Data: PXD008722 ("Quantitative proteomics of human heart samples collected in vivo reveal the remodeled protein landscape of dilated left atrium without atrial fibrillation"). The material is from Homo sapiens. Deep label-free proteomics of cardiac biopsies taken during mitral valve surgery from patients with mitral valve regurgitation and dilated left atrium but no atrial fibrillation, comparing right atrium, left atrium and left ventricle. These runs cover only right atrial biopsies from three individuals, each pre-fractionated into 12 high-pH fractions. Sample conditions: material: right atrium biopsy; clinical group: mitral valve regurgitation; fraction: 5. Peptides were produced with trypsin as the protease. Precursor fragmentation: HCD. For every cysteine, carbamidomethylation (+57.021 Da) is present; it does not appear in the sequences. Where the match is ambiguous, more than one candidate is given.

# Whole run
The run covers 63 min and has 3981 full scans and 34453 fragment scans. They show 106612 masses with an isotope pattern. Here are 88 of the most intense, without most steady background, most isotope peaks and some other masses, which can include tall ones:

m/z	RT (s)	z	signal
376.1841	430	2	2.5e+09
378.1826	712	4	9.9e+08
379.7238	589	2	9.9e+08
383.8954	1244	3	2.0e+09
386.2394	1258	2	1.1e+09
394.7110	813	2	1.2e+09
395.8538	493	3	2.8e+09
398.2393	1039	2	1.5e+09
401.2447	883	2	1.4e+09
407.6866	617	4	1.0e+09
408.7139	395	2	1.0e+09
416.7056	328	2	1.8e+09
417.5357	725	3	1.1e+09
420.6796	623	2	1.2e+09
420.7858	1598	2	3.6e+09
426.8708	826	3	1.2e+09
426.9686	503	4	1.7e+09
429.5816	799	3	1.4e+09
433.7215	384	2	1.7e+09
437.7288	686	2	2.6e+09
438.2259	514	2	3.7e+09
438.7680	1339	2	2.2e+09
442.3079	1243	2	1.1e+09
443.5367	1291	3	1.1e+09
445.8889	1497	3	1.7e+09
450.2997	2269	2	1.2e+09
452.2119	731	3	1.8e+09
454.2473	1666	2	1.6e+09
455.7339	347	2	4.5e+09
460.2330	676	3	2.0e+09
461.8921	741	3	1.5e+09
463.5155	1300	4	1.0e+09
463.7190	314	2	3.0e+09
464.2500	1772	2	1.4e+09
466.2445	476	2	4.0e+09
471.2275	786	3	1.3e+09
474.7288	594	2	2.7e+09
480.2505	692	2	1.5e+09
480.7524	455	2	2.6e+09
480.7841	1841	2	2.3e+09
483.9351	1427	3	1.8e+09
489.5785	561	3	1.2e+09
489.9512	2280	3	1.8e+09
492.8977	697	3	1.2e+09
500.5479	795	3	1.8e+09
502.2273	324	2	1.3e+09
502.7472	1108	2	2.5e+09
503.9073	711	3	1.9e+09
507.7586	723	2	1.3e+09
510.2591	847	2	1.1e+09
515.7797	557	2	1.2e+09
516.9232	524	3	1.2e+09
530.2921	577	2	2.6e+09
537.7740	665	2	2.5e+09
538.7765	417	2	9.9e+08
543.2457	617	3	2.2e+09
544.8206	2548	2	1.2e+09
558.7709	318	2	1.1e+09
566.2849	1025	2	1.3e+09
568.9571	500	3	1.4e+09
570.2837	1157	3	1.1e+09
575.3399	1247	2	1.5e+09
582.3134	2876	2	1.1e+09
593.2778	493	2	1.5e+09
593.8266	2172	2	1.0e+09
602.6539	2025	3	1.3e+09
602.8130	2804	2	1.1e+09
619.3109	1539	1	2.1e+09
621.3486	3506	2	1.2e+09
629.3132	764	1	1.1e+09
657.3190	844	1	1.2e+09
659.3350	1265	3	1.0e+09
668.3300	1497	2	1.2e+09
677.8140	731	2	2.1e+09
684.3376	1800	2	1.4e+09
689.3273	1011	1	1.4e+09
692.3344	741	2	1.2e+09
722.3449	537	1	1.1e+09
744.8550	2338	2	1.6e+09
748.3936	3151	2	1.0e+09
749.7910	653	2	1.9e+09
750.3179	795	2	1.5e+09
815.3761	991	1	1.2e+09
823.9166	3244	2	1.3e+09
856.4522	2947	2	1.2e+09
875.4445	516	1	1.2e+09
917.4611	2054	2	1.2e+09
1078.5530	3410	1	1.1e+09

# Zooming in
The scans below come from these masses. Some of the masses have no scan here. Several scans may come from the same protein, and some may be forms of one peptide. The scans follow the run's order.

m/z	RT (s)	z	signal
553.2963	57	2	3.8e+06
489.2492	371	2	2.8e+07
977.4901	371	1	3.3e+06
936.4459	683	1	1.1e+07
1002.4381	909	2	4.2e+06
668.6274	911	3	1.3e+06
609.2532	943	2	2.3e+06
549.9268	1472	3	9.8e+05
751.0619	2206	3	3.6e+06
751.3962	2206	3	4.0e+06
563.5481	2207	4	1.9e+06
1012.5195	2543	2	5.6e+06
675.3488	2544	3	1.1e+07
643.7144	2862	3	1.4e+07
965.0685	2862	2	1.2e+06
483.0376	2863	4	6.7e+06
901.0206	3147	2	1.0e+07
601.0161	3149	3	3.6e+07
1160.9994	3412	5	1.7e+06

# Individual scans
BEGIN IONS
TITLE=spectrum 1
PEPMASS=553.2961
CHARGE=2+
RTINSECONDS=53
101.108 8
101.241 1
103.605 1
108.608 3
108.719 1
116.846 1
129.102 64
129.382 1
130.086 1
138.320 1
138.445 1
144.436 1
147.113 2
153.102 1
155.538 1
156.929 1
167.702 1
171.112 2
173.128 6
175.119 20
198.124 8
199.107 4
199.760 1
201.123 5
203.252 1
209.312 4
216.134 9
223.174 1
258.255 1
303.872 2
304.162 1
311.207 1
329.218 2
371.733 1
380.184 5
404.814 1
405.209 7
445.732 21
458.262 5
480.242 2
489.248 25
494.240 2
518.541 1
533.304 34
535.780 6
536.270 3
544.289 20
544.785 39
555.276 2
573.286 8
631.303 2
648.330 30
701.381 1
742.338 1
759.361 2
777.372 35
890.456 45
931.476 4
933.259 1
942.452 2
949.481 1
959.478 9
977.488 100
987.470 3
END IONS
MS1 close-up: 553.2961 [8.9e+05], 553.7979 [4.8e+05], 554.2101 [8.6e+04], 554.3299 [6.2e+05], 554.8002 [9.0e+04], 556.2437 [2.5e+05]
Candidate sequences:
#1 KSLEDKTER: 99%
Annotation: 101.108 is a1, 173.128 is int(SL-CO), 175.119 is y1, 198.124 is b2-H2O, 199.107 is b2-NH3, 201.123 is int(SL), 216.134 is b2, 304.162 is y2, 311.207 is b3-H2O, 329.218 is b3, 380.184 is y6-H2O^2, 405.209 is y3, 445.732 is y7^2, 458.262 is b4, 480.242 is y8-H2O^2, 489.248 is y8^2, 533.304 is y4, 544.289 is precursor-H2O^2, 544.785 is precursor-NH3^2, 555.276 is b5-H2O, 573.286 is b5, 631.303 is y5-NH3, 648.330 is y5, 701.381 is b6, 759.361 is y6-H2O, 777.372 is y6, 890.456 is y7, 931.476 is b8, 959.478 is y8-H2O, 977.488 is y8

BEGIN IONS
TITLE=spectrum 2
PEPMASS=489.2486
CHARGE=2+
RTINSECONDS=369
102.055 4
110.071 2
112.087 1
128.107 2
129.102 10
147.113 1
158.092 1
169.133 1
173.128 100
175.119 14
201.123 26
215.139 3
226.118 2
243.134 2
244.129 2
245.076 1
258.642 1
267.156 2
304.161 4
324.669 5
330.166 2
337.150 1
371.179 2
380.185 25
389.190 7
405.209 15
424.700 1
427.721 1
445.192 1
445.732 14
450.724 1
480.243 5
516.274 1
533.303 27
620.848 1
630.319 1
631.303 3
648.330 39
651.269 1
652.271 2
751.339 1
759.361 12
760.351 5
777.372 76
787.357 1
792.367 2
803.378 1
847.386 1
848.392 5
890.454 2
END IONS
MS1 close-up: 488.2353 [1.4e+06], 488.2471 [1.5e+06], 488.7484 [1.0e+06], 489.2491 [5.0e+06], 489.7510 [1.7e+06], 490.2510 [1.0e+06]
Against scan 1, this peptide measures about 128.10 Da lighter. Recurring here: that scan's y1, y2, y3, y4, y5, y6, y7 and y7^2. Shifted by that mass: scan 1's b3 to 201.123 (b2 here), b4 to 330.166 (b3 here), b5 to 445.192 (b4 here), b8 to 803.378 (b7 here).
Candidate sequences:
#1 SLEDKTER: 99%
Annotation: 102.055 is immonium E, 112.087 is immonium R-NH3, 158.092 is y1-NH3, 173.128 is a2, 175.119 is y1, 201.123 is b2, 215.139 is int(LE-CO), 243.134 is int(LE), 244.129 is int(DK), 245.076 is int(ED), 258.642 is y4-NH3^2, 267.156 is y4^2, 304.161 is y2, 324.669 is y5^2, 330.166 is b3, 380.185 is y6-H2O^2, 389.190 is y6^2, 405.209 is y3, 445.192 is b4, 445.732 is y7^2, 480.243 is precursor-H2O^2, 516.274 is y4-NH3, 533.303 is y4, 630.319 is y5-H2O, 631.303 is y5-NH3, 648.330 is y5, 759.361 is y6-H2O, 760.351 is y6-NH3, 777.372 is y6, 803.378 is b7, 890.454 is y7

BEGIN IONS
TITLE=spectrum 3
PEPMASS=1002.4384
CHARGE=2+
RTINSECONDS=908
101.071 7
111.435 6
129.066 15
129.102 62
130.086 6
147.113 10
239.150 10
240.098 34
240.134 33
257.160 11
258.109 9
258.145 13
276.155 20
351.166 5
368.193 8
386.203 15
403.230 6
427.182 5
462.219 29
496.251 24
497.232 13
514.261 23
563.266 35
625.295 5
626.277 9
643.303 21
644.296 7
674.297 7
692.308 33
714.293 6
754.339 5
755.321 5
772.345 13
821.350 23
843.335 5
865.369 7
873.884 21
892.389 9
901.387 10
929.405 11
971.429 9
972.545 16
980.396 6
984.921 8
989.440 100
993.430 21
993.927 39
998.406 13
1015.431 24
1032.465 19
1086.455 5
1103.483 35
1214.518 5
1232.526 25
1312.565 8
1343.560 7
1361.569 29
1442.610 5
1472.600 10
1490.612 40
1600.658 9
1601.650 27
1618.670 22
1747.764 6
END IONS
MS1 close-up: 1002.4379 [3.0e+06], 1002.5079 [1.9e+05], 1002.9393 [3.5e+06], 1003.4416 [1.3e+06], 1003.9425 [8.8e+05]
Candidate sequences:
#1 [Acetyl]-SQKQEEENPAEETGEEK: 99%
Annotation: 101.071 is immonium Q, 129.102 is y1-H2O, 130.086 is y1-NH3, 147.113 is y1, 240.098 is b2-H2O, 257.160 is int(QK), 258.109 is b2, 258.145 is y2-H2O, 276.155 is y2, 368.193 is b3-H2O, 386.203 is b3, 427.182 is int(PAEE), 462.219 is y4, 496.251 is b4-H2O, 497.232 is b4-NH3, 514.261 is b4, 563.266 is y5, 625.295 is b5-H2O, 626.277 is b5-NH3, 643.303 is b5, 674.297 is y6-H2O, 692.308 is y6, 754.339 is b6-H2O, 755.321 is b6-NH3, 772.345 is b6, 821.350 is y7, 865.369 is y15-NH3^2, 873.884 is y15^2, 892.389 is y8, 901.387 is b7, 929.405 is y16-NH3^2, 971.429 is y9-H2O, 989.440 is y9, 993.430 is precursor-H2O^2, 993.927 is precursor-NH3^2, 998.406 is b8-NH3, 1015.431 is b8, 1086.455 is y10-NH3, 1103.483 is y10, 1214.518 is y11-H2O, 1232.526 is y11, 1312.565 is b11, 1343.560 is y12-H2O, 1361.569 is y12, 1472.600 is y13-H2O, 1490.612 is y13, 1600.658 is y14-H2O, 1601.650 is y14-NH3, 1618.670 is y14

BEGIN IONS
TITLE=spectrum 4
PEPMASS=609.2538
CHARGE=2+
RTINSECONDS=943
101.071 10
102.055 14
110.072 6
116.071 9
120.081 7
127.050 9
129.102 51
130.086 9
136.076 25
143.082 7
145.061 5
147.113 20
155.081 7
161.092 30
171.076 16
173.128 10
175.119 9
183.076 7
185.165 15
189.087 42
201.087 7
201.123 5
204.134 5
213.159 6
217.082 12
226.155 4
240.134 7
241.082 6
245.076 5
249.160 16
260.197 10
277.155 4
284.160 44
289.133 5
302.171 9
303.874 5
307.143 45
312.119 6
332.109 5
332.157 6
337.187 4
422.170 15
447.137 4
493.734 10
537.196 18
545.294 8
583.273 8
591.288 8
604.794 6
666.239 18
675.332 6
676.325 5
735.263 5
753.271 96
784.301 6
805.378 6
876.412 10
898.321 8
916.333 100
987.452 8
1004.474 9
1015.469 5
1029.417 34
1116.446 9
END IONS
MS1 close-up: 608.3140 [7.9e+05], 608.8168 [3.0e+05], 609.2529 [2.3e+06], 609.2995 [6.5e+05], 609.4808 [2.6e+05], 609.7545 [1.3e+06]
Candidate sequences:
#1 TSLYSEDDCK: 99%
Annotation: 102.055 is immonium E, 129.102 is y1-H2O, 130.086 is y1-NH3, 136.076 is immonium Y, 147.113 is y1, 161.092 is a2, 171.076 is b2-H2O, 173.128 is int(SL-CO), 189.087 is b2, 201.123 is int(SL), 217.082 is int(SE), 245.076 is int(ED), 249.160 is int(LY-CO), 277.155 is int(LY), 284.160 is b3-H2O, 289.133 is y2-H2O, 302.171 is b3, 307.143 is y2, 332.109 is int(SED), 422.170 is y3, 447.137 is int(SEDD), 537.196 is y4, 666.239 is y5, 735.263 is y6-H2O, 753.271 is y6, 898.321 is y7-H2O, 916.333 is y7, 1029.417 is y8, 1116.446 is y9

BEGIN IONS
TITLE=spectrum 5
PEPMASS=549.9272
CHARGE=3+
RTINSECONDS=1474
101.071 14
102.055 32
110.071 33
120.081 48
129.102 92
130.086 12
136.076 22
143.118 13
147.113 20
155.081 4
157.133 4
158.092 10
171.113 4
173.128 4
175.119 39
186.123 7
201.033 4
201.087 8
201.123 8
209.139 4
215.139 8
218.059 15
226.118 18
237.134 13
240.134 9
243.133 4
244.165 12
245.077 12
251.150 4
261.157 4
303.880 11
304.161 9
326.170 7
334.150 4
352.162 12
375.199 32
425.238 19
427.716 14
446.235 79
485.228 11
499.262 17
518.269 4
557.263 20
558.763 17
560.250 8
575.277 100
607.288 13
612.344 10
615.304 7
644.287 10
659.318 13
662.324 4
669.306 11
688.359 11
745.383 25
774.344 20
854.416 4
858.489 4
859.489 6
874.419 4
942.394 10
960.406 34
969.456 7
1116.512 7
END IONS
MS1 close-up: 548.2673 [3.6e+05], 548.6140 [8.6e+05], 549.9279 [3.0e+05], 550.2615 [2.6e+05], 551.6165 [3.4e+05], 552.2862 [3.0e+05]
Candidate sequences:
#1 GCVKDVDEGLEAAER: 99%
Annotation: 102.055 is immonium E, 143.118 is int(GL-CO), 158.092 is y1-NH3, 171.113 is int(GL), 175.119 is y1, 201.087 is int(EA), 215.139 is int(LE-CO), 218.059 is b2, 243.133 is int(LE), 245.077 is int(DE), 304.161 is y2, 375.199 is y3, 446.235 is y4, 557.263 is y5-H2O, 560.250 is b5, 575.277 is y5, 659.318 is b6, 688.359 is y6, 745.383 is y7, 774.344 is b7, 874.419 is y8, 942.394 is b9-H2O, 960.406 is b9

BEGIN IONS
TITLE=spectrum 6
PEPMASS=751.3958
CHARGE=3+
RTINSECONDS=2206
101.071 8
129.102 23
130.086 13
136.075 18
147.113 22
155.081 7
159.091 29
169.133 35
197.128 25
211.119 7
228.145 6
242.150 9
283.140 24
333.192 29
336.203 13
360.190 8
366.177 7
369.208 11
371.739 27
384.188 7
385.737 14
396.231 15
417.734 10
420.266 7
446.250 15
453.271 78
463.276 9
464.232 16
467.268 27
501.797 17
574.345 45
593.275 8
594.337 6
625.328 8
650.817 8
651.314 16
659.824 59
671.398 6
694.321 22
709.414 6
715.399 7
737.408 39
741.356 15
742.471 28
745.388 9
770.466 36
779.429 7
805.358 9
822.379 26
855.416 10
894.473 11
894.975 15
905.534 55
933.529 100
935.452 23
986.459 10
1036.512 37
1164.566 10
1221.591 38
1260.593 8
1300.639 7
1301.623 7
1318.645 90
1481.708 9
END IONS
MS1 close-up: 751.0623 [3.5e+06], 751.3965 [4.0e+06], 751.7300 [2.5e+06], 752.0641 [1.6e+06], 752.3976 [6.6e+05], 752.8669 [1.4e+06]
Candidate sequences:
#1 ARFAKPVYPGQTLQTEMWK with an M+1 precursor: 99%
Annotation: 101.071 is immonium Q, 129.102 is y1-H2O, 130.086 is y1-NH3, 136.075 is immonium Y, 147.113 is y1, 155.081 is int(PG), 159.091 is immonium W, 169.133 is int(PV-CO), 197.128 is int(PV), 211.119 is b2-NH3, 228.145 is b2, 242.150 is int(LQ), 283.140 is int(PGQ), 333.192 is y2, 336.203 is b6^2, 360.190 is int(PVY), 384.188 is int(PGQT), 385.737 is b7^2, 446.250 is b4, 464.232 is y3, 467.268 is b8^2, 574.345 is b5, 593.275 is y4, 625.328 is int(PGQTLQ), 650.817 is y11-H2O^2, 651.314 is y11-NH3^2, 659.824 is y11^2, 671.398 is b6, 694.321 is y5, 715.399 is b13^2, 741.356 is y12^2, 742.471 is a7, 745.388 is precursor-NH3^3, 770.466 is b7, 779.429 is b14^2, 805.358 is y6-NH3, 822.379 is y6, 894.473 is b16^2, 894.975 is b16^2 iso1, 905.534 is a8, 933.529 is b8, 1036.512 is y8, 1164.566 is y9, 1221.591 is y10, 1300.639 is y11-H2O, 1301.623 is y11-NH3, 1318.645 is y11, 1481.708 is y12

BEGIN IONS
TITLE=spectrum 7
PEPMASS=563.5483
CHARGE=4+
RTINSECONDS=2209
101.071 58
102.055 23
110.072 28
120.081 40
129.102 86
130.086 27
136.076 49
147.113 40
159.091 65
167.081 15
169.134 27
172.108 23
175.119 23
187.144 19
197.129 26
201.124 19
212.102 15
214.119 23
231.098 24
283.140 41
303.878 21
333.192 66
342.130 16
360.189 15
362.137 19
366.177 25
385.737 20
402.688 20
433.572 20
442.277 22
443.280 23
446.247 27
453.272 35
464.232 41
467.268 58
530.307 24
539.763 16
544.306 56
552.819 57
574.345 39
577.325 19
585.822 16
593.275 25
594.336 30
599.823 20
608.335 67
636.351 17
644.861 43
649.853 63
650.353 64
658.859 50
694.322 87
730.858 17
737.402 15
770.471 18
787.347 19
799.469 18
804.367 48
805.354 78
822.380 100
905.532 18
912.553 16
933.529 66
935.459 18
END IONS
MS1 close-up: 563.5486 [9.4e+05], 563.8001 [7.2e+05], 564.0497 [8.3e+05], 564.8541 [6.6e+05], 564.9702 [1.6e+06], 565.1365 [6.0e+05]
Candidate sequences:
#1 ARFAKPVYPGQTLQTEMWK: 99%
Annotation: 101.071 is immonium Q, 102.055 is immonium E, 120.081 is immonium F, 129.102 is y1-H2O, 130.086 is y1-NH3, 136.076 is immonium Y, 147.113 is y1, 159.091 is immonium W, 169.134 is int(PV-CO), 197.129 is int(PV), 231.098 is int(TE), 283.140 is int(PGQ), 333.192 is y2, 360.189 is int(PVY), 362.137 is int(TEM), 385.737 is b7^2, 402.688 is y6-H2O^2, 446.247 is b4, 464.232 is y3, 467.268 is b8^2, 544.306 is b10^2, 574.345 is b5, 593.275 is y4, 599.823 is b11-NH3^2, 608.335 is b11^2, 649.853 is b12-H2O^2, 650.353 is b12-H2O^2 iso1, 658.859 is b12^2, 694.322 is y5, 770.471 is b7, 804.367 is y6-H2O, 805.354 is y6-NH3, 822.380 is y6, 905.532 is a8, 933.529 is b8, 935.459 is y7

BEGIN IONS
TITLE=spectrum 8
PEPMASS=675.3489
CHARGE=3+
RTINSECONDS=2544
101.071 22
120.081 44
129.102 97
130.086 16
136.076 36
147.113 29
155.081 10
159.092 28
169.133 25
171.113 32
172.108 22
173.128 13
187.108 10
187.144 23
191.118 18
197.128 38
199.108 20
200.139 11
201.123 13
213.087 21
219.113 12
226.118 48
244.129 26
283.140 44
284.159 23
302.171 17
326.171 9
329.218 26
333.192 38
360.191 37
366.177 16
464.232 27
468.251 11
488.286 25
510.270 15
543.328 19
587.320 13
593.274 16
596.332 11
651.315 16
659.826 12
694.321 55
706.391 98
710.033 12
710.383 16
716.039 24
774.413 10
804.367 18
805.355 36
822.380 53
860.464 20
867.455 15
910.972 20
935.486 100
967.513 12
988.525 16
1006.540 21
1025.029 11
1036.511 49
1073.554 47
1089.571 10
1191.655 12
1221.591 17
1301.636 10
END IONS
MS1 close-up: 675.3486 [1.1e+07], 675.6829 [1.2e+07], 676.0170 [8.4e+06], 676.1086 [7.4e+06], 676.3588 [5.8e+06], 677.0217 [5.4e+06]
Against scan 7, the neutral mass is about 227.14 Da lighter. The peaks in common include scan 7's y1, y2, y3, y4, y5 and y6. Shifted by that mass: that scan's b4 to 219.113 (b2 here), b7 to 543.328 (b5 here), b8 to 706.391 (b6 here).
Candidate sequences:
#1 FAKPVYPGQTLQTEMWK: 99%
Annotation: 101.071 is immonium Q, 120.081 is immonium F, 129.102 is y1-H2O, 130.086 is y1-NH3, 136.076 is immonium Y, 147.113 is y1, 155.081 is int(PG), 159.092 is immonium W, 169.133 is int(PV-CO), 191.118 is a2, 197.128 is int(PV), 200.139 is int(AK), 219.113 is b2, 283.140 is int(PGQ), 333.192 is y2, 360.191 is int(PVY), 464.232 is y3, 488.286 is int(KPVY), 543.328 is b5, 593.274 is y4, 651.315 is y11-NH3^2, 659.826 is y11^2, 694.321 is y5, 706.391 is b6, 804.367 is y6-H2O, 805.355 is y6-NH3, 822.380 is y6, 860.464 is b8, 988.525 is b9, 1036.511 is y8, 1089.571 is b10, 1221.591 is y10
Probable second peptide in the scan: VSGLPTPDLSWQLDGKPVRPDSAHK (4+, m/z 675.86): 187.108 is b2, 244.129 is b3, 967.513 is b10, 1006.540 is y9, 1191.655 is y11

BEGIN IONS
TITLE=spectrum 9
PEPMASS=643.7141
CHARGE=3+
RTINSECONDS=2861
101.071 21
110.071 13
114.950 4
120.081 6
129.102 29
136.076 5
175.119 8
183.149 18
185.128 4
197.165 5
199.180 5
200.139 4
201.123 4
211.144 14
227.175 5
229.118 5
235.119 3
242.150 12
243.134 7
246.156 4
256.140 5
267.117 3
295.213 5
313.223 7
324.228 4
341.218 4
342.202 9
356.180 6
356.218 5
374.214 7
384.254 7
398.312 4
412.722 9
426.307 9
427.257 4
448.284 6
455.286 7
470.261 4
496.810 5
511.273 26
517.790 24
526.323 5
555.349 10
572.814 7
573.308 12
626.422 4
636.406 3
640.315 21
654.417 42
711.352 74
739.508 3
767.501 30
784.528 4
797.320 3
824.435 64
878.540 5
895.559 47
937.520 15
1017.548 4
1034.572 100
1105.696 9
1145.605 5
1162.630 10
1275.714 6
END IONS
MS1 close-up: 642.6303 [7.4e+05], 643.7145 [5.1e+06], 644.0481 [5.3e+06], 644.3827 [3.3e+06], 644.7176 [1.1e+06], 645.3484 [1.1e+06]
Candidate sequences:
#1 KALIEVLQPLIAEHQAR: 99%
Annotation: 101.071 is immonium Q, 110.071 is immonium H, 175.119 is y1, 183.149 is int(PL-CO), 185.128 is int(AL), 199.180 is int(LI-CO), 200.139 is b2, 201.123 is int(EV-CO), 211.144 is int(PL), 227.175 is int(LI), 229.118 is int(EV), 242.150 is int(LQ), 243.134 is int(IE), 246.156 is y2, 256.140 is y4^2, 295.213 is b3-H2O, 313.223 is b3, 324.228 is int(PLI), 341.218 is int(VLQ), 342.202 is int(IEV), 356.180 is y6^2, 356.218 is int(LIE), 374.214 is y3, 384.254 is b7^2, 398.312 is a4, 412.722 is y7^2, 426.307 is b4, 427.257 is int(ALIE), 448.284 is b8^2, 455.286 is int(LIEV), 470.261 is int(EVLQ), 496.810 is b9^2, 511.273 is y4, 517.790 is y9^2, 555.349 is b5, 572.814 is y10-H2O^2, 573.308 is y10-NH3^2, 626.422 is a6, 636.406 is b6-H2O, 640.315 is y5, 654.417 is b6, 711.352 is y6, 739.508 is a7, 767.501 is b7, 824.435 is y7, 878.540 is b8-NH3, 895.559 is b8, 937.520 is y8, 1017.548 is y9-NH3, 1034.572 is y9, 1105.696 is b10, 1145.605 is y10-NH3, 1162.630 is y10, 1275.714 is y11

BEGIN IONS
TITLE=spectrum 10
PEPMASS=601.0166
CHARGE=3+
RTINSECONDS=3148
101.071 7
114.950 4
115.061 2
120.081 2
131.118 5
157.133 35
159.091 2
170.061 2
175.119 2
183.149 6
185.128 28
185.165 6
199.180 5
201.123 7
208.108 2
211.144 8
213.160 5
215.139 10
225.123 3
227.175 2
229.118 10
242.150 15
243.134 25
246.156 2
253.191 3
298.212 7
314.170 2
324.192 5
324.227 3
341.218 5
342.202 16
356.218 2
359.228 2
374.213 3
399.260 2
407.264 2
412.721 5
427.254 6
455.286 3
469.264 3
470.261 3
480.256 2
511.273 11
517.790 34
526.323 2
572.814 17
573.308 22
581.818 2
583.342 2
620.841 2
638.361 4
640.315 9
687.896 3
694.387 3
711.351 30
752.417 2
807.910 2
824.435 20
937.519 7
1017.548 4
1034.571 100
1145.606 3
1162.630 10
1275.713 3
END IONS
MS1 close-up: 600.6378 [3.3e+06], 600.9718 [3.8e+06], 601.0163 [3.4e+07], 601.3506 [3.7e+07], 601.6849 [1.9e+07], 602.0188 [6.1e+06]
Against scan 9, the neutral mass is about 128.09 Da lighter. The peaks in common include scan 9's y6, y7, y7^2, y8, y9, y9^2, y10 and y11. Shifted by that mass: that scan's b3 to 185.128 (b2 here), b4 to 298.212 (b3 here), b5 to 427.254 (b4 here), b6 to 526.323 (b5 here).
Candidate sequences:
#1 ALIEVLQPLIAEHQAR: 99%
Annotation: 101.071 is immonium Q, 157.133 is a2, 175.119 is y1, 183.149 is int(PL-CO), 185.128 is b2, 185.165 is int(VL-CO), 199.180 is int(LI-CO), 201.123 is int(EV-CO), 211.144 is int(PL), 213.160 is int(VL), 215.139 is int(IE-CO), 225.123 is int(IE-H2O), 227.175 is int(LI), 229.118 is int(EV), 242.150 is int(LQ), 243.134 is int(IE), 246.156 is y2, 298.212 is b3, 314.170 is int(IAE), 324.192 is int(IEV-H2O), 324.227 is int(PLI), 341.218 is int(VLQ), 342.202 is int(IEV), 356.218 is int(LIE), 374.213 is y3, 399.260 is a4, 412.721 is y7^2, 427.254 is b4, 455.286 is int(LIEV), 469.264 is y8^2, 470.261 is int(EVLQ), 511.273 is y4, 517.790 is y9^2, 526.323 is b5, 572.814 is y10-H2O^2, 573.308 is y10-NH3^2, 581.818 is y10^2, 638.361 is y11^2, 640.315 is y5, 687.896 is y12^2, 711.351 is y6, 752.417 is y13^2, 824.435 is y7, 937.519 is y8, 1017.548 is y9-NH3, 1034.571 is y9, 1145.606 is y10-NH3, 1162.630 is y10, 1275.713 is y11

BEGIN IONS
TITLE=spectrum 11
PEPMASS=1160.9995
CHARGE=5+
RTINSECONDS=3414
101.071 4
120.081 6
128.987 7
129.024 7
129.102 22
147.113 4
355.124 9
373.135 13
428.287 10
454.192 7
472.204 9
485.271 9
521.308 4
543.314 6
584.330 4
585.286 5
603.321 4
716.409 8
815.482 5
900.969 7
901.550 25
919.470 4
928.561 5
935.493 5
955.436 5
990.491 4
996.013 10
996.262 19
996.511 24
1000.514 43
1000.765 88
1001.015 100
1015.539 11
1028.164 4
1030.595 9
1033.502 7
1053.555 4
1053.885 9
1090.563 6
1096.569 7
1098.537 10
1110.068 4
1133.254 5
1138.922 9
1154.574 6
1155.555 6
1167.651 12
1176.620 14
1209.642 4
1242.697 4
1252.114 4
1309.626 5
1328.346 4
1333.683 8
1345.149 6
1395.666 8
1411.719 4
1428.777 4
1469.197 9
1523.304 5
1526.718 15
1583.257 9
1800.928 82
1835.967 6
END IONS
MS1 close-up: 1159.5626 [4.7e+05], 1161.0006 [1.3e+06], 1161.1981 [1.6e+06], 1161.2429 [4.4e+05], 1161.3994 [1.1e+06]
Candidate sequences: no peptide assigned

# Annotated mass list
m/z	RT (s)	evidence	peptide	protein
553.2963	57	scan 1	KSLEDKTER	F2
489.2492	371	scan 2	SLEDKTER	F2
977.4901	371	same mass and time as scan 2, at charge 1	SLEDKTER	F2
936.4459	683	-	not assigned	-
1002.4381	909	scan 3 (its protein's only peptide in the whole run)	[Acetyl]-SQKQEEENPAEETGEEK	ENSA (rests on one peptide)
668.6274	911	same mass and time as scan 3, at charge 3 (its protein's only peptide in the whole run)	[Acetyl]-SQKQEEENPAEETGEEK	ENSA (rests on one peptide)
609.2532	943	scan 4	TSLYSEDDCK	ACACB
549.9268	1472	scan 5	GCVKDVDEGLEAAER	ACACB
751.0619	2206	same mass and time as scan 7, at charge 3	ARFAKPVYPGQTLQTEMWK	HSD17B4
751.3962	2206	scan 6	ARFAKPVYPGQTLQTEMWK with an M+1 precursor	HSD17B4
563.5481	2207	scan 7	ARFAKPVYPGQTLQTEMWK	HSD17B4
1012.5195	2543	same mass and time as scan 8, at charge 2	FAKPVYPGQTLQTEMWK	HSD17B4
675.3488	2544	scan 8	FAKPVYPGQTLQTEMWK	HSD17B4
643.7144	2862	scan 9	KALIEVLQPLIAEHQAR	WARS1
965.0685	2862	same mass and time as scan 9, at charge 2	KALIEVLQPLIAEHQAR	WARS1
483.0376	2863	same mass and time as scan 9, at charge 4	KALIEVLQPLIAEHQAR	WARS1
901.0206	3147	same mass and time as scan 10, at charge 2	ALIEVLQPLIAEHQAR	WARS1
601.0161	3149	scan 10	ALIEVLQPLIAEHQAR	WARS1
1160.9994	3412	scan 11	not assigned	-

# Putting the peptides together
- Scans 1 and 2: 2 peptides of Prothrombin (F2, P00734). These scans cover residues 345-353 of its 622 residues.
- Scans 4 and 5: 2 peptides of Acetyl-CoA carboxylase 2 (ACACB, O00763). These scans cover residues 432-446 and 1404-1413 of its 2458 residues.
- Scans 6, 7 and 8: 2 peptides of Peroxisomal multifunctional enzyme type 2 (HSD17B4, P51659). These scans cover residues 561-579 of its 736 residues.
- Scans 9 and 10: 2 peptides of Tryptophan--tRNA ligase, cytoplasmic (WARS1, P23381). These scans cover residues 432-448 of its 471 residues.